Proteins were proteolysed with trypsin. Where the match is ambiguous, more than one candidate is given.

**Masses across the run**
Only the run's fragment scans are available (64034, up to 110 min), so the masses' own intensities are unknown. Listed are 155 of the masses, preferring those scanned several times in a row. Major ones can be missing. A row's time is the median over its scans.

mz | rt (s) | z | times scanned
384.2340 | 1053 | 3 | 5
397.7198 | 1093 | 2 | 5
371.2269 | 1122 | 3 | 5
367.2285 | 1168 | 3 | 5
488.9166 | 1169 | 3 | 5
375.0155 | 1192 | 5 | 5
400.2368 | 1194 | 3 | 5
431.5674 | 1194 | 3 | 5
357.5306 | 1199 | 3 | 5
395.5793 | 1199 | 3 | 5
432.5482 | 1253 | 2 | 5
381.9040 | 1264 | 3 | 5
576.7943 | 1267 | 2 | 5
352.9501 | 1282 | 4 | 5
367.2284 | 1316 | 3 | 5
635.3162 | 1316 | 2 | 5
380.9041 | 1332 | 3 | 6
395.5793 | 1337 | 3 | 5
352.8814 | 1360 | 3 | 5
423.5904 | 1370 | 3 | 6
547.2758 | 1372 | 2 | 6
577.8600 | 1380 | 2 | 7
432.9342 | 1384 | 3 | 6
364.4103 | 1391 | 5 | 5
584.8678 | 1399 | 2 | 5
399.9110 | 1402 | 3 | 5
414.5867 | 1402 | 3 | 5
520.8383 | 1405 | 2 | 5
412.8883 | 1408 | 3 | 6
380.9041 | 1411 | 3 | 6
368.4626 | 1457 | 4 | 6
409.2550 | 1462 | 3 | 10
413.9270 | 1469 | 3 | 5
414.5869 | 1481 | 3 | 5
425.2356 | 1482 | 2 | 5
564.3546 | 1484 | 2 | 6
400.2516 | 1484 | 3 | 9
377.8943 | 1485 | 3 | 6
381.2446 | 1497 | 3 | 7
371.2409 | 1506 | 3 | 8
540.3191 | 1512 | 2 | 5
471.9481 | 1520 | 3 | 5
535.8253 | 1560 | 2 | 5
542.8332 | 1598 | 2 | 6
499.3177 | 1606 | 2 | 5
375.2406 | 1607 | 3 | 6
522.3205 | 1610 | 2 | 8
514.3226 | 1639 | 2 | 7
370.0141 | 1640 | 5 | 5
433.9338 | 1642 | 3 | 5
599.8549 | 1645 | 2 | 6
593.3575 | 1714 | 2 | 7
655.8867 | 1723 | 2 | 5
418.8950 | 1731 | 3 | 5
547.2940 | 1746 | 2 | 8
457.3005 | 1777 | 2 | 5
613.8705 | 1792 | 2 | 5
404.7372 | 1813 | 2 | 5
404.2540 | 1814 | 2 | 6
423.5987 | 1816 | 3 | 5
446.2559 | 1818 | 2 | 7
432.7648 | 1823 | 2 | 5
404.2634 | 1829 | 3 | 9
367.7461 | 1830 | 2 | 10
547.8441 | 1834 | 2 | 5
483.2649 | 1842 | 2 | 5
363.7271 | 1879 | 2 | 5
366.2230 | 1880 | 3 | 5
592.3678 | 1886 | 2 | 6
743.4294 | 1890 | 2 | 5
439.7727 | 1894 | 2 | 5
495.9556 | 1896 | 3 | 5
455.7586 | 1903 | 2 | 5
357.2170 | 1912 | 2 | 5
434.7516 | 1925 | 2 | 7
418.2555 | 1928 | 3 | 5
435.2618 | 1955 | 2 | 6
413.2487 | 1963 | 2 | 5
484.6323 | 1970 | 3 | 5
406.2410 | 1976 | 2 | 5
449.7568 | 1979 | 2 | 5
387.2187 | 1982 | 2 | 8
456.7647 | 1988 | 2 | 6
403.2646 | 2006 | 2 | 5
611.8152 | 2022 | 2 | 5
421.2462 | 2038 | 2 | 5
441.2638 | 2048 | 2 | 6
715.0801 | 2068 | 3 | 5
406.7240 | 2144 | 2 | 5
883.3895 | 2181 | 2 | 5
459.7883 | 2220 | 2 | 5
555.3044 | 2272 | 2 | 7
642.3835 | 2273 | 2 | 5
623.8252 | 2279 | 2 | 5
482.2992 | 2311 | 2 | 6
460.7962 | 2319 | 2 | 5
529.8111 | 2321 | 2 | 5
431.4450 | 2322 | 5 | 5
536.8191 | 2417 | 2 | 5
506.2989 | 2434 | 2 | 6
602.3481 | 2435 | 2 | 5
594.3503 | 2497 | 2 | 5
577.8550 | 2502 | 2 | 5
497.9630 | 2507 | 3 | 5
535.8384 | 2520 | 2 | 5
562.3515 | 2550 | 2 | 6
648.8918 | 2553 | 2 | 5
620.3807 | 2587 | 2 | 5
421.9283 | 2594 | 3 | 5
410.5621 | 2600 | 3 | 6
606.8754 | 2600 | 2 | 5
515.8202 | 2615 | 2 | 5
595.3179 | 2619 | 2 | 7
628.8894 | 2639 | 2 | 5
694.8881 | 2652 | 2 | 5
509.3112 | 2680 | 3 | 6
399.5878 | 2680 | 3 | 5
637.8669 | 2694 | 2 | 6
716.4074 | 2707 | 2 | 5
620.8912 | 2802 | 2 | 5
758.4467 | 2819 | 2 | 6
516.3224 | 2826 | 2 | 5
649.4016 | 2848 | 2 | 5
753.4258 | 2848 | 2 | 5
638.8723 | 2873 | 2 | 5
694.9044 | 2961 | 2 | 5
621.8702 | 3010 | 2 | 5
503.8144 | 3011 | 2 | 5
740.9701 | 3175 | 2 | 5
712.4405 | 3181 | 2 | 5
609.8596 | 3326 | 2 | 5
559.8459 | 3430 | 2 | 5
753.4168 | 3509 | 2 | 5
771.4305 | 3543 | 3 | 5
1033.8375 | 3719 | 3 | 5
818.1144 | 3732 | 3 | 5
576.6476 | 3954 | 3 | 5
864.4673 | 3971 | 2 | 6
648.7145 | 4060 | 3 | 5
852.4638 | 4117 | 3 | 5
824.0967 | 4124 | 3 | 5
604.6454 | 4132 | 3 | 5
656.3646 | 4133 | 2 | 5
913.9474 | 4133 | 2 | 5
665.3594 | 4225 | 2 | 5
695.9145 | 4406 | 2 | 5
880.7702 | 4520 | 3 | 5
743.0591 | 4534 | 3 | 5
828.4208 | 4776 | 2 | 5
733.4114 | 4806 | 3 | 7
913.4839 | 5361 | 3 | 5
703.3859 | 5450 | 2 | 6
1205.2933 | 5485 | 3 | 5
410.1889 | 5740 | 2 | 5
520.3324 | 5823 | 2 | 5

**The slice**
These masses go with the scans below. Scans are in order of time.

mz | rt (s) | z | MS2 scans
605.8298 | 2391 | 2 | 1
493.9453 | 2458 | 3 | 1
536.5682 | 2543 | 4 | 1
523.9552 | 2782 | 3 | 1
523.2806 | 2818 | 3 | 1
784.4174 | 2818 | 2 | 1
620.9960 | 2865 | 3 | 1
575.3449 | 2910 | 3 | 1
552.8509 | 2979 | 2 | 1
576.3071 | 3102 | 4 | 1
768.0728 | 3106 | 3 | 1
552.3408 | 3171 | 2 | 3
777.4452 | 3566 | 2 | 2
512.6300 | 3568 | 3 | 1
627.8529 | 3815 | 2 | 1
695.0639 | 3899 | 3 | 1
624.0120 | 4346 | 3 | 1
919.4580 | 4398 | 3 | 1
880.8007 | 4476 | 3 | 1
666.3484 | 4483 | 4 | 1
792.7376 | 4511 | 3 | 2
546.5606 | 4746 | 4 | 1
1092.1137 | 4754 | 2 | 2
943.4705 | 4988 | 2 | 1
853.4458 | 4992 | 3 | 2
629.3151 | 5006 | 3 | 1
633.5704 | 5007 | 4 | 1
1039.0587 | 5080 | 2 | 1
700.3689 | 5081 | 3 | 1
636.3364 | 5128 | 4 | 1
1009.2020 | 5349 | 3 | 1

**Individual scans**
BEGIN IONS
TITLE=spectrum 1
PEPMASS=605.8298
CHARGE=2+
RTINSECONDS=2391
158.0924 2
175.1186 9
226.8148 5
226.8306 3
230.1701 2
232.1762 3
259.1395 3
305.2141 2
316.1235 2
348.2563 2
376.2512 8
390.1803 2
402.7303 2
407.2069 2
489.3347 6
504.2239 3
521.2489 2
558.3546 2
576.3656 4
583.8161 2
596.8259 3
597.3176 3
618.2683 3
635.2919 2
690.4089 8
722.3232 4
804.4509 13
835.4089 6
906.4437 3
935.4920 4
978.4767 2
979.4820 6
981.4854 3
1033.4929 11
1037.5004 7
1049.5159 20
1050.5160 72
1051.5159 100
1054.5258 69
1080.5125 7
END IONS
Marked peaks: 175.1186 [y1]; 407.2069 [y3]; 521.2489 [y4]; 635.2919 [y5]; 722.3232 [y6]; 835.4089 [y7]; 376.2512 [b1]; 489.3347 [b2]; 576.3656 [b3]; 690.4089 [b4]; 804.4509 [b5]; 935.4920 [b6]; 158.0924 [y1-NH3]; 259.1395 [y2-NH3]; 390.1803 [y3-NH3]; 504.2239 [y4-NH3]; 618.2683 [y5-NH3]; 558.3546 [b3-H2O]; 348.2563 [a1]; 596.8259 [parent-H2O 2+]; 597.3176 [parent-NH3 2+]; 316.1235 [int. SNN]; 305.2141 [whole tag]
Candidates, best first:
1. (+304.21)-ALSNNMTR | very strong

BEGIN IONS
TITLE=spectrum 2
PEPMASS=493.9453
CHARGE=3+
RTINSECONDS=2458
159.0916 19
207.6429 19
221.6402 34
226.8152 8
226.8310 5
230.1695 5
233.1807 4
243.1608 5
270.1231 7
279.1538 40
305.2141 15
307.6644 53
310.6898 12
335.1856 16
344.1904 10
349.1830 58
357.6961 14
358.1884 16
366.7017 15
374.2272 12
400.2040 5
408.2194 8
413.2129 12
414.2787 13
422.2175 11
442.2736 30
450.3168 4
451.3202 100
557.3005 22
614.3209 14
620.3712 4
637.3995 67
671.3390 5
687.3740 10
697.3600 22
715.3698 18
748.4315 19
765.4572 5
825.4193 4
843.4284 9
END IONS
Marked peaks: 451.3202 [y1]; 637.3995 [y2]; 765.4572 [y3]; 442.2736 [b1]; 221.6402 [b1 2+]; 557.3005 [b2]; 279.1538 [b2 2+]; 614.3209 [b3]; 307.6644 [b3 2+]; 715.3698 [b4]; 358.1884 [b4 2+]; 843.4284 [b5]; 422.2175 [b5 2+]; 620.3712 [y2-NH3]; 310.6898 [y2-NH3 2+]; 748.4315 [y3-NH3]; 697.3600 [b4-H2O]; 349.1830 [b4-H2O 2+]; 825.4193 [b5-H2O]; 413.2129 [b5-H2O 2+]; 414.2787 [a1]; 687.3740 [a4]; 159.0916 [W immonium]; 305.2141 [whole tag]
Candidates, best first:
1. (+304.21)-HDGTQWK(+304.21) | very strong

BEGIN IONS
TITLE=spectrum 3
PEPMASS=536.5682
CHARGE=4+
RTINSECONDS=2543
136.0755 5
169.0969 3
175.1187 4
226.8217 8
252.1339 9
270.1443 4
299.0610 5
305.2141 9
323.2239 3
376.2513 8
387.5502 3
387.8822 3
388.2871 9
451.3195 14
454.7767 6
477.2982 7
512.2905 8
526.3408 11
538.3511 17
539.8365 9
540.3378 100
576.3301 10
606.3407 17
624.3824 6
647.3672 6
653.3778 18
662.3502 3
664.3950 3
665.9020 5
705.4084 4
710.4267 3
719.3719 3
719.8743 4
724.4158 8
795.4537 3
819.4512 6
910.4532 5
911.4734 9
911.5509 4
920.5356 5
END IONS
Marked peaks: 451.3195 [y1]; 538.3511 [y2]; 653.3778 [y3]; 724.4158 [y4]; 795.4537 [y5]; 376.2513 [b1]; 576.3301 [b3]; 647.3672 [b4]; 540.3378 [b5 2+]; 624.3824 [b7 2+]; 710.4267 [b9 2+]; 665.9020 [b8-H2O 2+]; 477.2982 [a2]; 169.0969 [int. PA]; 252.1339 [int. PAT-H2O]; 270.1443 [int. PAT]; 305.2141 [whole tag]
Candidates, best first:
1. (+304.21)-AEAAK(+304.21)PATAADSK(+304.21) | very strong

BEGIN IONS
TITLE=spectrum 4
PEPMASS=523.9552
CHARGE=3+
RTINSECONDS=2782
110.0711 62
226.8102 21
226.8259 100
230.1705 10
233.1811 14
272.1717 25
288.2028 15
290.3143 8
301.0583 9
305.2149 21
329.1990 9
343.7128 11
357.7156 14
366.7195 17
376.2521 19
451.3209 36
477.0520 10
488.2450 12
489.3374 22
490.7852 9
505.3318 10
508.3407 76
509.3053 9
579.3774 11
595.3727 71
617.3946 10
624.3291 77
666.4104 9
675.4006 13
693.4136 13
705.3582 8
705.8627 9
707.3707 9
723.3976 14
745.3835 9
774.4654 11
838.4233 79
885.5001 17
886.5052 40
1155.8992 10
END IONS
Marked peaks: 451.3209 [y1]; 508.3407 [y2]; 595.3727 [y3]; 366.7195 [y4 2+]; 509.3053 [b2]; 624.3291 [b3]; 723.3976 [b4]; 838.4233 [b5]; 488.2450 [b6 2+]; 357.7156 [y4-H2O 2+]; 110.0711 [H immonium]; 305.2149 [whole tag]
Candidates, best first:
1. (+304.21)-GFN(+0.98)VDHSGK(+304.21) | very strong

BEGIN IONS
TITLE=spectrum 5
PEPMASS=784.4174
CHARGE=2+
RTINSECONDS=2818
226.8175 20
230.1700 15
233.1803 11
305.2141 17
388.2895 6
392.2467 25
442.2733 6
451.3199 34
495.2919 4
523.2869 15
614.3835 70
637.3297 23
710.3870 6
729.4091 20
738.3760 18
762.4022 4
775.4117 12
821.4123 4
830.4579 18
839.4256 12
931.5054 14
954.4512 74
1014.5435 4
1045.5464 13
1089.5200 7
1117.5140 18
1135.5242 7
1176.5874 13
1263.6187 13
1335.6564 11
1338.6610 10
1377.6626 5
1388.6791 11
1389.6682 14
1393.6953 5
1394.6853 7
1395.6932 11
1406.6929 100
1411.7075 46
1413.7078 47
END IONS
Marked peaks: 451.3199 [y1]; 614.3835 [y2]; 729.4091 [y3]; 830.4579 [y4]; 931.5054 [y5]; 1045.5464 [y6]; 1176.5874 [y7]; 392.2467 [b1]; 523.2869 [b2]; 637.3297 [b3]; 738.3760 [b4]; 839.4256 [b5]; 954.4512 [b6]; 1117.5140 [b7]; 821.4123 [b5-H2O]; 495.2919 [a2]; 710.3870 [a4]; 1089.5200 [a7]; 775.4117 [parent-H2O 2+]; 305.2141 [whole tag]
Candidates, best first:
1. (+304.21)-SMNTTDYK(+304.21) | very strong

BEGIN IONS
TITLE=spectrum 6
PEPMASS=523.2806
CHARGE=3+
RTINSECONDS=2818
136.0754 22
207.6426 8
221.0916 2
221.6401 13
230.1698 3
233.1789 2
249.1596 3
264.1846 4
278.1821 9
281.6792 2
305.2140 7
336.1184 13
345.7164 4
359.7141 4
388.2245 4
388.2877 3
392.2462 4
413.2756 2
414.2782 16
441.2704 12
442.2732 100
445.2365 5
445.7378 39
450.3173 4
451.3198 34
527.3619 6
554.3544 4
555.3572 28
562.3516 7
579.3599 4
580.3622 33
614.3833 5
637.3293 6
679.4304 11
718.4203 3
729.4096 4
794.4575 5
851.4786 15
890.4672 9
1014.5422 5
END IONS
The same neutral mass as scan 5, at another charge and at about the same time. Recurring here: that scan's b1, b3, y1, y2 and y3.
Marked peaks: 451.3198 [y1]; 614.3833 [y2]; 729.4096 [y3]; 392.2462 [b1]; 637.3293 [b3]; 136.0754 [Y immonium]; 305.2140 [whole tag]
Candidates, best first:
1. (+304.21)-SMNTTDYK(+304.21) | very strong
Apparently also in the isolation window: (+304.21)-HIYGDVEK(+304.21), charge 3, m/z 523.64; its peaks: 555.3572 [b2]; 580.3622 [y2]; 679.4304 [y3]; 718.4203 [b3]; 794.4575 [y4]; 851.4786 [y5]; 890.4672 [b5]; 1014.5422 [y6]

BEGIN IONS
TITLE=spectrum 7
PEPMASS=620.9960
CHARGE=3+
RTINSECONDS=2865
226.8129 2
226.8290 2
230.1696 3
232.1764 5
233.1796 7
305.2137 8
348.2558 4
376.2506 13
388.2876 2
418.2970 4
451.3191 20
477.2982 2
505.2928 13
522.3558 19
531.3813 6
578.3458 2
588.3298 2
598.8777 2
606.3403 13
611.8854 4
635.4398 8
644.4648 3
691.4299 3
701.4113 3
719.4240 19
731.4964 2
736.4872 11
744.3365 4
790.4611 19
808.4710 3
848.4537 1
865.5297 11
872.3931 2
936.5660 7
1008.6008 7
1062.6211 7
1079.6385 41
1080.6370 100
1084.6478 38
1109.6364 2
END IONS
Marked peaks: 744.3365 [y7]; 872.3931 [y8]; 418.2970 [b1]; 531.3813 [b2]; 644.4648 [b3]; 731.4964 [b4]; 305.2137 [whole tag]
Candidates, best first:
1. (+304.21)-IIISEEQGSNSHSR | strong

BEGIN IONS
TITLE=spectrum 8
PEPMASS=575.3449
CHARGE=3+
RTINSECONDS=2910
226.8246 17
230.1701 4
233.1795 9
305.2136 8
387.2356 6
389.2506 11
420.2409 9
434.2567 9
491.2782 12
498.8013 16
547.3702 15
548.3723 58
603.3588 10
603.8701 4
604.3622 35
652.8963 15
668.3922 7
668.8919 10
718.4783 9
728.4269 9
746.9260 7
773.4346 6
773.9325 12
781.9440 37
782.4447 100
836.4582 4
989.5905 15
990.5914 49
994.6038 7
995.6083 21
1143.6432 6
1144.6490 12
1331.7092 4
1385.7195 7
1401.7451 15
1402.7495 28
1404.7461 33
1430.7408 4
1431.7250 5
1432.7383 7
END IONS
Marked peaks: 389.2506 [y3]; 728.4269 [y6]; 652.8963 [y9 2+]; 420.2409 [b1]; 498.8013 [b4 2+]; 603.8701 [b6 2+]; 668.3922 [b7 2+]; 305.2136 [whole tag]; 668.8919 [b7 2+ iso1]
Candidates, best first:
1. (+304.21)-DGSK(+304.21)PIEITR | strong

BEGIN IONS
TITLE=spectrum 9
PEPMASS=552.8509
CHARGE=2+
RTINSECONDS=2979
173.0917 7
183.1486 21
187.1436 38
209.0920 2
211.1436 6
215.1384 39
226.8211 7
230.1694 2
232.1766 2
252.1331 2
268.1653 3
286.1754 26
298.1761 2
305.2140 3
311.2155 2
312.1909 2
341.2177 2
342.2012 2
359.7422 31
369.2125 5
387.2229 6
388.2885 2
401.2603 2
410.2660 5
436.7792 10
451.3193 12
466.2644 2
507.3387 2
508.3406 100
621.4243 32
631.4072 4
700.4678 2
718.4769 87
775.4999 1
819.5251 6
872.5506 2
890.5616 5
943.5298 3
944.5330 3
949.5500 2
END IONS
Marked peaks: 451.3193 [y1]; 508.3406 [y2]; 621.4243 [y3]; 718.4769 [y4]; 359.7422 [y4 2+]; 819.5251 [y5]; 410.2660 [y5 2+]; 890.5616 [y6]; 215.1384 [b2]; 286.1754 [b3]; 387.2229 [b4]; 700.4678 [y4-H2O]; 401.2603 [y5-H2O 2+]; 872.5506 [y6-H2O]; 436.7792 [y6-H2O 2+]; 268.1653 [b3-H2O]; 369.2125 [b4-H2O]; 466.2644 [b5-H2O]; 187.1436 [a2]; 173.0917 [int. AT]; 183.1486 [int. PI-CO]; 211.1436 [int. PI]; 312.1909 [int. TPI]; 305.2140 [whole tag]
Candidates, best first:
1. TLATPIGK(+304.21) | very strong

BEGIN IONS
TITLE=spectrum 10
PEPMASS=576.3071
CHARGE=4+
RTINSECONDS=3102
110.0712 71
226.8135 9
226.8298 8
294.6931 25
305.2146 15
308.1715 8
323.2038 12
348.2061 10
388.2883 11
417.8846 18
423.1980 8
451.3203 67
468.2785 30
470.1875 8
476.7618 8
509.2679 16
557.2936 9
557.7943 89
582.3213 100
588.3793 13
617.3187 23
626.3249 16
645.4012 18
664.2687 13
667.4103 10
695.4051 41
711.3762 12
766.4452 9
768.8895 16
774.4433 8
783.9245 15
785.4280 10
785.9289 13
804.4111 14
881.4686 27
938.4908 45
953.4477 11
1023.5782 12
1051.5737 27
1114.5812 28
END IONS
Marked peaks: 451.3203 [y1]; 588.3793 [y2]; 294.6931 [y2 2+]; 645.4012 [y3]; 323.2038 [y3 2+]; 774.4433 [y4]; 509.2679 [y6 2+]; 1114.5812 [y7]; 557.7943 [y7 2+]; 626.3249 [y8 2+]; 417.8846 [y8 3+]; 711.3762 [y10 2+]; 768.8895 [y11 2+]; 804.4111 [y12 2+]; 468.2785 [b1]; 582.3213 [b2]; 695.4051 [b3]; 766.4452 [b4]; 881.4686 [b5]; 938.4908 [b6]; 1051.5737 [b7]; 617.3187 [y8-H2O 2+]; 667.4103 [a3]; 1023.5782 [a7]; 308.1715 [int. GIH]; 348.2061 [int. IHP]; 423.1980 [int. DGIH]; 470.1875 [int. PNEE]; 664.2687 [int. PNEEGH]; 110.0712 [H immonium]; 305.2146 [whole tag]
Candidates, best first:
1. (+304.21)-YNLADGIHPNEEGHK(+304.21) | very strong

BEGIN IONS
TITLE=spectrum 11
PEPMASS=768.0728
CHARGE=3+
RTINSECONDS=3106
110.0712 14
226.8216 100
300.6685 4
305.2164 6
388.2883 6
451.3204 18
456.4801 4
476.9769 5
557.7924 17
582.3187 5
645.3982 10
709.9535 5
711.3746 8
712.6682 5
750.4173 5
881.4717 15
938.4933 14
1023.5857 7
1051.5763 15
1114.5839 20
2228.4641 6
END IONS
The same neutral mass as scan 10, at another charge and at about the same time. Recurring here: scan 10's b5, b6, b7, y1, y3, y7, y7 2+ and y10 2+.
Marked peaks: 451.3204 [y1]; 645.3982 [y3]; 1114.5839 [y7]; 557.7924 [y7 2+]; 711.3746 [y10 2+]; 582.3187 [b2]; 881.4717 [b5]; 938.4933 [b6]; 1051.5763 [b7]; 1023.5857 [a7]; 110.0712 [H immonium]; 305.2164 [whole tag]
Candidates, best first:
1. (+304.21)-YNLADGIHPNEEGHK(+304.21) | very strong

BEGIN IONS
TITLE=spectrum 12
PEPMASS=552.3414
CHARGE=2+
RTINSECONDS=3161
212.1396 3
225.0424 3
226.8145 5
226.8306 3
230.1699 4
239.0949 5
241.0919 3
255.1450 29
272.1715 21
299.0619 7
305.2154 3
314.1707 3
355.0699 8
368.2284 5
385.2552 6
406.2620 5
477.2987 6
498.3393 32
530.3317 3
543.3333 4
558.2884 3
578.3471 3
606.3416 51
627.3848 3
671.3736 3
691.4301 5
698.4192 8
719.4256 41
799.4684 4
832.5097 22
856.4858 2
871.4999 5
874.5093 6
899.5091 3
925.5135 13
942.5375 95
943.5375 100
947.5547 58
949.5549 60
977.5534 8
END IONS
Marked peaks: 272.1715 [y2]; 385.2552 [y3]; 498.3393 [y4]; 627.3848 [y5]; 698.4192 [y6]; 406.2620 [b1]; 477.2987 [b2]; 606.3416 [b3]; 719.4256 [b4]; 832.5097 [b5]; 255.1450 [y2-NH3]; 368.2284 [y3-NH3]; 578.3471 [a3]; 691.4301 [a4]; 543.3333 [parent-H2O 2+]; 314.1707 [int. AEI]; 305.2154 [whole tag]
Candidates, best first:
1. (+304.21)-TAEILPR | very strong

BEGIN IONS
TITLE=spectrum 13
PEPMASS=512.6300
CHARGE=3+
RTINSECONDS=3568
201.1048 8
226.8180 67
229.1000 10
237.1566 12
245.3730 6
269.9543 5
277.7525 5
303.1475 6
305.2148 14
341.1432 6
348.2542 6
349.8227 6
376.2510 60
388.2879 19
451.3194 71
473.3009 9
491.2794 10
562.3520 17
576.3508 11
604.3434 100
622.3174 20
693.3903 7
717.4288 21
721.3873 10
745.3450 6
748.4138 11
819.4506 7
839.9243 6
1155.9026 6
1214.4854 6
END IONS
Marked peaks: 451.3194 [y1]; 562.3520 [y2]; 748.4138 [y4]; 819.4506 [y5]; 376.2510 [b1]; 473.3009 [b2]; 604.3434 [b3]; 717.4288 [b4]; 348.2542 [a1]; 576.3508 [a3]; 201.1048 [int. PM-CO]; 229.1000 [int. PM]; 305.2148 [whole tag]
Candidates, best first:
1. (+304.21)-APMIADAE(-18.01)K(+304.21) | weak
2. (+304.21)-APMIAD(-18.01)AEK(+304.21) | very weak
These differ only in where the modification sits.

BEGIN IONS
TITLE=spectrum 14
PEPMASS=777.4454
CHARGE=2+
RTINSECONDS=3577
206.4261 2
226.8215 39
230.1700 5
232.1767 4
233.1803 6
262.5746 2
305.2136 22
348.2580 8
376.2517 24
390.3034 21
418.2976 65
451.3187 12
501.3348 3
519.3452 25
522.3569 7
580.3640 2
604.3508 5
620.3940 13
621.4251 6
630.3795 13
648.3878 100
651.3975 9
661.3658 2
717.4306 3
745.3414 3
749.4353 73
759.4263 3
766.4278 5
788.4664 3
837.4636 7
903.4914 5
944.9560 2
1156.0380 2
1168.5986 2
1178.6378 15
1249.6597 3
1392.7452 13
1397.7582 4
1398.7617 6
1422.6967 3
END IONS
Marked peaks: 451.3187 [y1]; 580.3640 [y2]; 651.3975 [y3]; 766.4278 [y4]; 837.4636 [y5]; 1178.6378 [y8]; 376.2517 [b1]; 604.3508 [b3]; 717.4306 [b4]; 788.4664 [b5]; 903.4914 [b6]; 348.2580 [a1]; 305.2136 [whole tag]
Candidates, best first:
1. (+304.21)-APMIADAEK(+304.21) | very strong

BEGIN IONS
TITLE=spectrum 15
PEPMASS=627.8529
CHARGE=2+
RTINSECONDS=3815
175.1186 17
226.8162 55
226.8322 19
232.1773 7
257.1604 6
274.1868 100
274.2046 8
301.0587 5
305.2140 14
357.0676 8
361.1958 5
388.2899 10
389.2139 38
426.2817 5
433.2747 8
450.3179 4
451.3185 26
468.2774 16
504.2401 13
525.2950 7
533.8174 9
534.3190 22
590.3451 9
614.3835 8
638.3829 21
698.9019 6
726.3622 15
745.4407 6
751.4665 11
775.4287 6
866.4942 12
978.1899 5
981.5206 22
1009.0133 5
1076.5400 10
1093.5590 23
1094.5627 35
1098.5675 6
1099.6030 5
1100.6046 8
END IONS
Marked peaks: 175.1186 [y1]; 274.1868 [y2]; 389.2139 [y3]; 504.2401 [y4]; 468.2774 [b1]; 525.2950 [b2]; 638.3829 [b3]; 751.4665 [b4]; 866.4942 [b5]; 981.5206 [b6]; 257.1604 [y2-NH3]; 305.2140 [whole tag]
Candidates, best first:
1. (+304.21)-YGLLN(+0.98)DVR | very strong

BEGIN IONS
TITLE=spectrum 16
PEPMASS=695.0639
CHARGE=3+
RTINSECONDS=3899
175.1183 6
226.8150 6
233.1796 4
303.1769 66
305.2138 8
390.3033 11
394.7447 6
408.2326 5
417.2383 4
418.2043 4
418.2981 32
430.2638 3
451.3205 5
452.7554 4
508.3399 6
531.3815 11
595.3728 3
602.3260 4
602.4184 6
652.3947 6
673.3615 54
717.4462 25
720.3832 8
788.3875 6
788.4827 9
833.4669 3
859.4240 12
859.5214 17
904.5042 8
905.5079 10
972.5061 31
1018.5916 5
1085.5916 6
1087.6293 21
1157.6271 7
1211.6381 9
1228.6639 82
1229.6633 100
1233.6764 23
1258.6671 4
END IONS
Marked peaks: 451.3205 [y1]; 508.3399 [y2]; 595.3728 [y3]; 652.3947 [y4]; 720.3832 [b4]; 833.4669 [b5]; 904.5042 [b6]; 305.2138 [whole tag]; 905.5079 [b6 iso1]
Candidates, best first:
1. (+304.21)-EGQTLAIIGENGSGK(+304.21) with an M+1 precursor | strong

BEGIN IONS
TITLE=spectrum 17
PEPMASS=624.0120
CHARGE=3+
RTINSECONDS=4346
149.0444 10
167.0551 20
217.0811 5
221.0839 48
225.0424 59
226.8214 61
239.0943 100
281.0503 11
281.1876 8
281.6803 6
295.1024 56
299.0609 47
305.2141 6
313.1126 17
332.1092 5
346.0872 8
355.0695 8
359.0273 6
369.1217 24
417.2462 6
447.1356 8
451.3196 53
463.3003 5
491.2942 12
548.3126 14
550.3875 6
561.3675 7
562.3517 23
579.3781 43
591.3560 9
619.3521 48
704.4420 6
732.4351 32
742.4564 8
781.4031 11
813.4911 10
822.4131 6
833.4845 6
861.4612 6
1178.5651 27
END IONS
Marked peaks: 451.3196 [y1]; 579.3781 [y2]; 491.2942 [b1]; 548.3126 [b2]; 619.3521 [b3]; 732.4351 [b4]; 833.4845 [b5]; 1178.5651 [b8]; 561.3675 [y2-H2O]; 562.3517 [y2-NH3]; 281.6803 [y2-NH3 2+]; 463.3003 [a1]; 591.3560 [a3]; 704.4420 [a4]; 332.1092 [int. TDD]; 346.0872 [int. DDD]; 447.1356 [int. TDDD]; 305.2141 [whole tag]
Candidates, best first:
1. (+304.21)-WGALTDDDIQK(+304.21) | very strong

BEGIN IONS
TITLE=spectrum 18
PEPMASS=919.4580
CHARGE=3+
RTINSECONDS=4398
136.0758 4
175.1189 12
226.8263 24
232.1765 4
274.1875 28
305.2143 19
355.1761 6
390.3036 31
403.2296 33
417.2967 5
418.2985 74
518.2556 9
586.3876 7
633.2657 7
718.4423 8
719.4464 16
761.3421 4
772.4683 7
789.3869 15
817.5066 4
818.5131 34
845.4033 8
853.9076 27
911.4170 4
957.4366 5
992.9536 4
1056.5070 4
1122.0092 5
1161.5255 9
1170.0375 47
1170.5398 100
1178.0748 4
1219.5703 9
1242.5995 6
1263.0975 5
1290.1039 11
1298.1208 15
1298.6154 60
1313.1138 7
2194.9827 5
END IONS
Marked peaks: 175.1189 [y1]; 274.1875 [y2]; 403.2296 [y3]; 518.2556 [y4]; 761.3421 [y6]; 789.3869 [y14 2+]; 853.9076 [y15 2+]; 911.4170 [y16 2+]; 992.9536 [y17 2+]; 1170.0375 [y20 2+]; 418.2985 [b1]; 586.3876 [b3]; 772.4683 [b4]; 957.4366 [y8-NH3]; 1056.5070 [y9-NH3]; 1219.5703 [y10-NH3]; 1161.5255 [y20-NH3 2+]; 390.3036 [a1]; 355.1761 [int. PAW]; 633.2657 [int. PAWYD]; 136.0758 [Y immonium]; 305.2143 [whole tag]; 1170.5398 [y20 2+ iso1]
Candidates, best first:
1. (+304.21)-IPAWYDEAGNVYVGRNEDEVR | very strong

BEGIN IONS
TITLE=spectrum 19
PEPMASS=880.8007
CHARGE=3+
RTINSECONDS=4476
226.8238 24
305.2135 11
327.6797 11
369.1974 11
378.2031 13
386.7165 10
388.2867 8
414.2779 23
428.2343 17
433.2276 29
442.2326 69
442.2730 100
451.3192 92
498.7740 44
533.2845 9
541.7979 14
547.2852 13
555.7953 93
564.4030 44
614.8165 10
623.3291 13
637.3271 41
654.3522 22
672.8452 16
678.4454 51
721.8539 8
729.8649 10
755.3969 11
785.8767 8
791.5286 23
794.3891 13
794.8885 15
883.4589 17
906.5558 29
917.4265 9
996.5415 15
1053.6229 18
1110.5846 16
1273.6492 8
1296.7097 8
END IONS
Marked peaks: 451.3192 [y1]; 564.4030 [y2]; 678.4454 [y3]; 791.5286 [y4]; 906.5558 [y5]; 1053.6229 [y6]; 1296.7097 [y8]; 442.2730 [b1]; 654.3522 [b3]; 327.6797 [b3 2+]; 755.3969 [b4]; 378.2031 [b4 2+]; 883.4589 [b5]; 442.2326 [b5 2+]; 996.5415 [b6]; 498.7740 [b6 2+]; 1110.5846 [b7]; 555.7953 [b7 2+]; 1273.6492 [b8]; 637.3271 [b8 2+]; 672.8452 [b9 2+]; 729.8649 [b10 2+]; 794.3891 [b11 2+]; 369.1974 [b4-H2O 2+]; 433.2276 [b5-H2O 2+]; 547.2852 [b7-NH3 2+]; 785.8767 [b11-NH3 2+]; 414.2779 [a1]; 305.2135 [whole tag]; 794.8885 [b11 2+ iso1]
Candidates, best first:
1. (+304.21)-HPDTQLNYANEFDLNIK(+304.21) | very strong

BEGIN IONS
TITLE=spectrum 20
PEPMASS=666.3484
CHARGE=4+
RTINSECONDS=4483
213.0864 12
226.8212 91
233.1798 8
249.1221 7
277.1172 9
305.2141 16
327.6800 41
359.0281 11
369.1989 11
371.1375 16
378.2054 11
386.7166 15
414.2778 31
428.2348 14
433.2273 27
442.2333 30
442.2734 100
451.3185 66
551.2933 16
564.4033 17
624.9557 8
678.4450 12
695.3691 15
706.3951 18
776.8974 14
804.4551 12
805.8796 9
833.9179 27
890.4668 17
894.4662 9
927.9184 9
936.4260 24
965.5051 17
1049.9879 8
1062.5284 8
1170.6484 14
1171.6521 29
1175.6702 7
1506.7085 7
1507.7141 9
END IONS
Against scan 19, the neutral mass is about 21.98 Da heavier. Shared peaks include scan 19's b1, b3 2+, b4 2+, b5 2+, y1, y2 and y3.
Marked peaks: 451.3185 [y1]; 564.4033 [y2]; 678.4450 [y3]; 695.3691 [y9 2+]; 776.8974 [y10 2+]; 833.9179 [y11 2+]; 890.4668 [y12 2+]; 1062.5284 [y15 2+]; 442.2734 [b1]; 327.6800 [b3 2+]; 378.2054 [b4 2+]; 442.2333 [b5 2+]; 936.4260 [b13 2+]; 1049.9879 [b15 2+]; 369.1989 [b4-H2O 2+]; 433.2273 [b5-H2O 2+]; 927.9184 [b13-NH3 2+]; 414.2778 [a1]; 213.0864 [int. PD]; 305.2141 [whole tag]
Candidates, best first:
1. (+304.21)-HPDTQLNYANEFDLNIK(+304.21) and a sodium ion in place of a proton (+21.982 Da), position not fixed by the fragments | strong

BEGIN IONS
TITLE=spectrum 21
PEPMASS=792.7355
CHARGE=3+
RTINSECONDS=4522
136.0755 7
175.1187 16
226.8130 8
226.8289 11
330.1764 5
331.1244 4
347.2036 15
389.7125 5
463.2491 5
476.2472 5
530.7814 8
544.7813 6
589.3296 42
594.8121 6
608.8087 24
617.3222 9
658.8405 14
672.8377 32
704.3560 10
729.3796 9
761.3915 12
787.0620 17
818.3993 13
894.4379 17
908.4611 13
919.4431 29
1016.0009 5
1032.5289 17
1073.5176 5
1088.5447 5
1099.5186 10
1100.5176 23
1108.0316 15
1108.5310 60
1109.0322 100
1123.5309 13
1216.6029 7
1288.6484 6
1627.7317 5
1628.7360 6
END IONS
Marked peaks: 175.1187 [y1]; 347.2036 [y3]; 476.2472 [y4]; 589.3296 [y5]; 704.3560 [y6]; 818.3993 [y7]; 919.4431 [y8]; 1032.5289 [y9]; 1288.6484 [y11]; 389.7125 [b4 2+]; 463.2491 [b5 2+]; 1088.5447 [b6]; 544.7813 [b6 2+]; 1216.6029 [b7]; 608.8087 [b7 2+]; 672.8377 [b8 2+]; 729.3796 [b9 2+]; 894.4379 [b12 2+]; 330.1764 [y3-NH3]; 761.3915 [b4-NH3]; 908.4611 [b5-NH3]; 787.0620 [parent-NH3 3+]; 331.1244 [int. TND]; 136.0755 [Y immonium]
Candidates, best first:
1. (+304.21)-MRGEFYQQLTNDLETAR | very strong

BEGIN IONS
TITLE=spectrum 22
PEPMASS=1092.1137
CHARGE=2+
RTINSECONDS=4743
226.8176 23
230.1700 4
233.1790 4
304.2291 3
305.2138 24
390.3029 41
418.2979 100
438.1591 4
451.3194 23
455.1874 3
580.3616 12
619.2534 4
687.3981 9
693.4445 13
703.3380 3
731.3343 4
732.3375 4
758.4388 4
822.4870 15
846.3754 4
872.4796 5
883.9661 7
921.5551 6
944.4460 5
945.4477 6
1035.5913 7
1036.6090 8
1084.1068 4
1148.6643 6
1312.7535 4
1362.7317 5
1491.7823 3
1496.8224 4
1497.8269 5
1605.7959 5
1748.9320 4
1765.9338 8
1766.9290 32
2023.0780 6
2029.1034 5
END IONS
Marked peaks: 451.3194 [y1]; 580.3616 [y2]; 693.4445 [y3]; 822.4870 [y4]; 921.5551 [y5]; 1035.5913 [y6]; 1496.8224 [y10]; 1765.9338 [y13]; 418.2979 [b1]; 687.3981 [b4]; 758.4388 [b5]; 872.4796 [b6]; 390.3029 [a1]; 455.1874 [int. PGDAN]; 305.2138 [whole tag]; 1497.8269 [y10 iso1]
Candidates, best first:
1. (+304.21)-IPGDANYLNVELEK(+304.21) | very strong

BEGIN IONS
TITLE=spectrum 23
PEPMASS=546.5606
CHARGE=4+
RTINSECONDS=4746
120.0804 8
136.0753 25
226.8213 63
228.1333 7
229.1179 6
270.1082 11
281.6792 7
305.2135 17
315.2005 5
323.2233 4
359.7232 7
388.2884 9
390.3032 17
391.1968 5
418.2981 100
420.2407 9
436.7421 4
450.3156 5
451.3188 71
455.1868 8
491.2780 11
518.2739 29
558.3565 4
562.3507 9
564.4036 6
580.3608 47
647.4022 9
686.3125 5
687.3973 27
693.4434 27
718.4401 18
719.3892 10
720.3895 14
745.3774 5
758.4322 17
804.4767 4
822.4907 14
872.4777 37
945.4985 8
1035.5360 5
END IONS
Same neutral mass as scan 22, in a different charge state and at about the same time. Shared peaks include scan 22's b1, b4, b5, b6, y1, y2, y3 and y4.
Marked peaks: 451.3188 [y1]; 580.3608 [y2]; 693.4434 [y3]; 822.4907 [y4]; 418.2981 [b1]; 687.3973 [b4]; 758.4322 [b5]; 872.4777 [b6]; 1035.5360 [b7]; 562.3507 [y2-H2O]; 281.6792 [y2-H2O 2+]; 804.4767 [y4-H2O]; 390.3032 [a1]; 228.1333 [int. LN]; 229.1179 [int. VE]; 270.1082 [int. PGD]; 391.1968 [int. NYL]; 455.1868 [int. PGDAN]; 136.0753 [Y immonium]; 305.2135 [whole tag]
Candidates, best first:
1. (+304.21)-IPGDANYLNVELEK(+304.21) | very strong

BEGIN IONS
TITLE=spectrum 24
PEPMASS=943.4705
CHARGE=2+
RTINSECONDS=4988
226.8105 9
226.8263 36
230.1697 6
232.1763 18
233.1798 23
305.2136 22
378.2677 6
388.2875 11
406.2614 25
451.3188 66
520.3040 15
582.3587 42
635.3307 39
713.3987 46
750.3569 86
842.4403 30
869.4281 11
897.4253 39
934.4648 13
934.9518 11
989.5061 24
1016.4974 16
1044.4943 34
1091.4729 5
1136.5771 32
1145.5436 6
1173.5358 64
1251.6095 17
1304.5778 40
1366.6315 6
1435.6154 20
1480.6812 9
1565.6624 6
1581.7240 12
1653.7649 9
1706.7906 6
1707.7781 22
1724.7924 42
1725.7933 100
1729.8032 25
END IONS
Marked peaks: 451.3188 [y1]; 582.3587 [y2]; 713.3987 [y3]; 842.4403 [y4]; 989.5061 [y5]; 1136.5771 [y6]; 1251.6095 [y7]; 1366.6315 [y8]; 1480.6812 [y9]; 406.2614 [b1]; 520.3040 [b2]; 635.3307 [b3]; 750.3569 [b4]; 897.4253 [b5]; 1044.4943 [b6]; 1173.5358 [b7]; 1304.5778 [b8]; 1435.6154 [b9]; 378.2677 [a1]; 869.4281 [a5]; 1016.4974 [a6]; 1145.5436 [a7]; 934.4648 [parent-H2O 2+]; 934.9518 [parent-NH3 2+]; 305.2136 [whole tag]
Candidates, best first:
1. (+304.21)-TNDDFFEMMK(+304.21) | very strong

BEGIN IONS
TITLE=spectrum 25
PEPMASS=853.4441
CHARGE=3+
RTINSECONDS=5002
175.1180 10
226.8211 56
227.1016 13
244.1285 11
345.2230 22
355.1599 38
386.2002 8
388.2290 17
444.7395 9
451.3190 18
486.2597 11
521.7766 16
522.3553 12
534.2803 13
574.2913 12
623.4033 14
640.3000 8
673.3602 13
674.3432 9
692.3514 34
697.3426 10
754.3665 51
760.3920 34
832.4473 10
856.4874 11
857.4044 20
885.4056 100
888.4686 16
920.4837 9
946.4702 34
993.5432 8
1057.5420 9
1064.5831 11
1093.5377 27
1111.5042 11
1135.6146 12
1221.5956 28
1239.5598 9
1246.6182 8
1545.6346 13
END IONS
Marked peaks: 175.1180 [y1]; 345.2230 [y3]; 920.4837 [y8]; 1057.5420 [y9]; 692.3514 [b4]; 888.4686 [b6]; 1246.6182 [b10]; 856.4874 [y8-CH4SO]; 993.5432 [y9-CH4SO]; 1064.5831 [y10-CH4SO]; 1135.6146 [y11-CH4SO]; 674.3432 [b4-H2O]
Candidates, best first:
1. (+304.21)-ADNSPVTAADIAAHTVIM(+15.99)DGLR | strong
Apparently also in the isolation window: (+304.21)-NDYGMPEQVQFWSVADNVR, charge 3, m/z 853.75; its peaks: 388.2290 [y3]; 534.2803 [b2]; 574.2913 [y5]; 673.3602 [y6]; 697.3426 [b3]; 754.3665 [b4]; 760.3920 [y7]; 885.4056 [b5]; 946.4702 [y8]; 1093.5377 [y9]; 1111.5042 [b7]; 1221.5956 [y10]; 1239.5598 [b8]

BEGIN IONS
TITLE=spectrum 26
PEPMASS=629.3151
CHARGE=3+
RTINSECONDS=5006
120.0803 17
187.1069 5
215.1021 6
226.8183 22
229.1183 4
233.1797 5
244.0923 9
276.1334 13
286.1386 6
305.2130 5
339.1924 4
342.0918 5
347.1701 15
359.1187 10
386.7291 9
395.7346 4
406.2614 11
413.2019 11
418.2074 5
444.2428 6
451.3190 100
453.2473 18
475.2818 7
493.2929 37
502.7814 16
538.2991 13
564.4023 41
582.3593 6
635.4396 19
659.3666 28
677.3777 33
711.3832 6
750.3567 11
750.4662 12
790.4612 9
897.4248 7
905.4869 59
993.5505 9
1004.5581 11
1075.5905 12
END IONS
Same neutral mass as scan 24, in a different charge state and at about the same time. Recurring here: scan 24's b1, b4, b5, y1 and y2.
Marked peaks: 451.3190 [y1]; 582.3593 [y2]; 406.2614 [b1]; 750.3567 [b4]; 897.4248 [b5]; 120.0803 [F immonium]; 305.2130 [whole tag]
Candidates, best first:
1. (+304.21)-TNDDFFEMMK(+304.21) | very strong
Apparently also in the isolation window: (+304.21)-TSPSIDVAFQAVDQDALK(+304.21), charge 4, m/z 629.10; its peaks: 493.2929 [b2]; 564.4023 [y2]; 635.4396 [y3]; 677.3777 [b4]; 750.4662 [y4]; 790.4612 [b5]; 905.4869 [b6]; 993.5505 [y6]; 1004.5581 [b7]; 1075.5905 [b8]

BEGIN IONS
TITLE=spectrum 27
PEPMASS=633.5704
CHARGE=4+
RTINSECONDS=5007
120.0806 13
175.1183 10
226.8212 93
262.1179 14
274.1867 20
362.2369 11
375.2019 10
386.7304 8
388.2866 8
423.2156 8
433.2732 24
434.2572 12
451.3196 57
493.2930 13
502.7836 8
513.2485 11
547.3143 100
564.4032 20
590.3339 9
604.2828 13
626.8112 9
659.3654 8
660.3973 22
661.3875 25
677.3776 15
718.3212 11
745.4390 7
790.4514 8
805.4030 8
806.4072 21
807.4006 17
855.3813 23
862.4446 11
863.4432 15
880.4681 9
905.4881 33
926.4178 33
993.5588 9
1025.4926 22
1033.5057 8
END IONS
Marked peaks: 175.1183 [y1]; 604.2828 [y4]; 718.3212 [y5]; 855.3813 [y6]; 926.4178 [y7]; 1025.4926 [y8]; 513.2485 [y8 2+]; 626.8112 [y10 2+]; 807.4006 [y13 2+]; 362.2369 [b1]; 433.2732 [b2]; 547.3143 [b3]; 660.3973 [b4]; 1033.5057 [b7]; 262.1179 [int. FN]; 375.2019 [int. FNL]; 120.0806 [F immonium]
Candidates, best first:
1. (+304.21)-GANLEEDVFNLVAHNHYER | very strong

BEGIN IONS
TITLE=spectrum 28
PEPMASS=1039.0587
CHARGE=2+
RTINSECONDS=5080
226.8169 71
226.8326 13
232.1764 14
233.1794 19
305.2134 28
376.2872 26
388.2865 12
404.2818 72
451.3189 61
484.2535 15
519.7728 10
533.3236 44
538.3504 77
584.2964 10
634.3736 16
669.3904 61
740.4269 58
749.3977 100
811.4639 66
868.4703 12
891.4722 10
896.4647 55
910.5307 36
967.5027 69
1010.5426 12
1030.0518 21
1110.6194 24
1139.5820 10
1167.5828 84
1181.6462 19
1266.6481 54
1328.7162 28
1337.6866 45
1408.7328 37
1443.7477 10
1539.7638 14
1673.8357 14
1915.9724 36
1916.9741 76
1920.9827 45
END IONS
Marked peaks: 451.3189 [y1]; 538.3504 [y2]; 669.3904 [y3]; 740.4269 [y4]; 811.4639 [y5]; 910.5307 [y6]; 1110.6194 [y8]; 1181.6462 [y9]; 1328.7162 [y10]; 1443.7477 [y11]; 1673.8357 [y13]; 404.2818 [b1]; 533.3236 [b2]; 634.3736 [b3]; 749.3977 [b4]; 896.4647 [b5]; 967.5027 [b6]; 1167.5828 [b8]; 1266.6481 [b9]; 1337.6866 [b10]; 1408.7328 [b11]; 1539.7638 [b12]; 376.2872 [a1]; 868.4703 [a5]; 1139.5820 [a8]; 1030.0518 [parent-H2O 2+]; 305.2134 [whole tag]
Candidates, best first:
1. (+304.21)-VETDFAAEVAAMSK(+304.21) | very strong

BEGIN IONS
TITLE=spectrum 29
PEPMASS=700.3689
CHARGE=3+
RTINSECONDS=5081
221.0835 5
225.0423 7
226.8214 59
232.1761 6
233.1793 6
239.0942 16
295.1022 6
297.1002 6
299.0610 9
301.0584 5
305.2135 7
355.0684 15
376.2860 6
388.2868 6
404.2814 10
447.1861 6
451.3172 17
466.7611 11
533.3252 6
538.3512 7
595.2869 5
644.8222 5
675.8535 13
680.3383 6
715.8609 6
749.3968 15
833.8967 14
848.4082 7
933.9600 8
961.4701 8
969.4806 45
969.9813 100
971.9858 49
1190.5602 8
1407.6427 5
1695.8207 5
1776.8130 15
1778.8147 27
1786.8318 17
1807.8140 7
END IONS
Marked peaks: 451.3172 [y1]; 538.3512 [y2]; 675.8535 [y10 2+]; 1695.8207 [y13]; 848.4082 [y13 2+]; 404.2814 [b1]; 533.3252 [b2]; 749.3968 [b4]; 376.2860 [a1]; 305.2135 [whole tag]
Candidates, best first:
1. (+304.21)-VETDFAAEVAAMSK(+304.21) with a sodium ion in place of a proton (+21.982 Da) (unlocalised) | weak

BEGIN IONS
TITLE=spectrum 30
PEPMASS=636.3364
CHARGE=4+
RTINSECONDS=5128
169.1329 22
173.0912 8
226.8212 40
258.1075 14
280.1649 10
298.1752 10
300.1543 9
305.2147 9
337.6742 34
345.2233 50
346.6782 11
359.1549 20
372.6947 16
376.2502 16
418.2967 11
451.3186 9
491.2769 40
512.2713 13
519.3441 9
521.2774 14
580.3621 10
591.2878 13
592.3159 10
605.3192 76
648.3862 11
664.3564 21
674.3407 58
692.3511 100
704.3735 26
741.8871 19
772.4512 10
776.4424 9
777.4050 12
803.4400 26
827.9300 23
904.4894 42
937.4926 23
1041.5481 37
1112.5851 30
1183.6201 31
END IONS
Against scan 25, the neutral mass is about 15.99 Da lighter. Shared peaks include scan 25's b4 and y3. Moved by the same mass: scan 25's y8 to 904.4894, y9 to 1041.5481.
Marked peaks: 345.2233 [y3]; 591.2878 [y5]; 704.3735 [y6]; 803.4400 [y7]; 904.4894 [y8]; 1041.5481 [y9]; 521.2774 [y9 2+]; 1112.5851 [y10]; 1183.6201 [y11]; 592.3159 [y11 2+]; 741.8871 [y14 2+]; 777.4050 [y15 2+]; 827.9300 [y16 2+]; 376.2502 [b1]; 491.2769 [b2]; 605.3192 [b3]; 692.3511 [b4]; 512.2713 [y9-H2O 2+]; 674.3407 [b4-H2O]; 664.3564 [a4]; 173.0912 [int. TA]; 258.1075 [int. AAD]; 280.1649 [int. PVT-H2O]; 298.1752 [int. PVT]; 300.1543 [int. ADI]; 359.1549 [int. TAAD]; 305.2147 [whole tag]
Candidates, best first:
1. (+304.21)-ADNSPVTAADIAAHTVIMDGLR | very strong

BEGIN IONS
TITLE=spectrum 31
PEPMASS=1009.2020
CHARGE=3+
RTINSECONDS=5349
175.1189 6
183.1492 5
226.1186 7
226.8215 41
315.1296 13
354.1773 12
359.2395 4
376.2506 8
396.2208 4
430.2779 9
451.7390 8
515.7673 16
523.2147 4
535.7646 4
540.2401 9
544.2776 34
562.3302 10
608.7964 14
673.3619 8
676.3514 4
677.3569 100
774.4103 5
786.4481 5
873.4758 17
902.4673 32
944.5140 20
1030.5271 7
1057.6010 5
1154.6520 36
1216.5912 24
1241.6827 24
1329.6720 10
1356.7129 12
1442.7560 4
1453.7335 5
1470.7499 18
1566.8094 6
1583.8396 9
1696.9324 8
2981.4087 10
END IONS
Marked peaks: 175.1189 [y1]; 359.2395 [y3]; 430.2779 [y4]; 673.3619 [y6]; 786.4481 [y7]; 873.4758 [y8]; 944.5140 [y9]; 1057.6010 [y10]; 1154.6520 [y11]; 1241.6827 [y12]; 1356.7129 [y13]; 1470.7499 [y14]; 1583.8396 [y15]; 1696.9324 [y16]; 376.2506 [b1]; 562.3302 [b2]; 677.3569 [b3]; 774.4103 [b4]; 902.4673 [b5]; 1030.5271 [b6]; 1216.5912 [b8]; 1329.6720 [b9]; 1442.7560 [b10]; 1453.7335 [y14-NH3]; 1566.8094 [y15-NH3]; 226.1186 [int. PQ]; 315.1296 [int. QGE]; 354.1773 [int. PQQ]; 540.2401 [int. PQQGE]
Candidates, best first:
1. (+304.21)-AWDPQQGEILLNDSPIASLNEAALR | very strong

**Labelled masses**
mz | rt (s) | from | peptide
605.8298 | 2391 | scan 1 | (+304.21)-ALSNNMTR
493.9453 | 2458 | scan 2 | (+304.21)-HDGTQWK(+304.21)
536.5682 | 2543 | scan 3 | (+304.21)-AEAAK(+304.21)PATAADSK(+304.21)
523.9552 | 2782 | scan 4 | (+304.21)-GFN(+0.98)VDHSGK(+304.21)
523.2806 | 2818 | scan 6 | (+304.21)-SMNTTDYK(+304.21)
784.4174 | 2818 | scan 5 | (+304.21)-SMNTTDYK(+304.21)
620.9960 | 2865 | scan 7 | (+304.21)-IIISEEQGSNSHSR
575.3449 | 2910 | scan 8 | (+304.21)-DGSK(+304.21)PIEITR
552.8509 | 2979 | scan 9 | TLATPIGK(+304.21)
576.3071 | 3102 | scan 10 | (+304.21)-YNLADGIHPNEEGHK(+304.21)
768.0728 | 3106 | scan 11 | (+304.21)-YNLADGIHPNEEGHK(+304.21)
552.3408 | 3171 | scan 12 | (+304.21)-TAEILPR
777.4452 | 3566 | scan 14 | (+304.21)-APMIADAEK(+304.21)
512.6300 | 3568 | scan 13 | (+304.21)-APMIADAE(-18.01)K(+304.21) (site uncertain)
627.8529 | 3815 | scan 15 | (+304.21)-YGLLN(+0.98)DVR
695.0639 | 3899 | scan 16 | (+304.21)-EGQTLAIIGENGSGK(+304.21) with an M+1 precursor
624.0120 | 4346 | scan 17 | (+304.21)-WGALTDDDIQK(+304.21)
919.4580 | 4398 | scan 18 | (+304.21)-IPAWYDEAGNVYVGRNEDEVR
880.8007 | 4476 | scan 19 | (+304.21)-HPDTQLNYANEFDLNIK(+304.21)
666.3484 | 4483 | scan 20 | (+304.21)-HPDTQLNYANEFDLNIK(+304.21) and a sodium ion in place of a proton (+21.982 Da), position not fixed by the fragments
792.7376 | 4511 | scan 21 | (+304.21)-MRGEFYQQLTNDLETAR
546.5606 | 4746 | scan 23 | (+304.21)-IPGDANYLNVELEK(+304.21)
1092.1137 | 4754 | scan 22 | (+304.21)-IPGDANYLNVELEK(+304.21)
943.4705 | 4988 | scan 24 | (+304.21)-TNDDFFEMMK(+304.21)
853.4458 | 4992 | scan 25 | (+304.21)-ADNSPVTAADIAAHTVIM(+15.99)DGLR
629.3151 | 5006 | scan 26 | (+304.21)-TNDDFFEMMK(+304.21)
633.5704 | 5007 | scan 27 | (+304.21)-GANLEEDVFNLVAHNHYER
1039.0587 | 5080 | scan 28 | (+304.21)-VETDFAAEVAAMSK(+304.21)
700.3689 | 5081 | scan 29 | (+304.21)-VETDFAAEVAAMSK(+304.21) with a sodium ion in place of a proton (+21.982 Da) (unlocalised) (only a guess)
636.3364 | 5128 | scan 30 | (+304.21)-ADNSPVTAADIAAHTVIMDGLR
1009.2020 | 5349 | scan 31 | (+304.21)-AWDPQQGEILLNDSPIASLNEAALR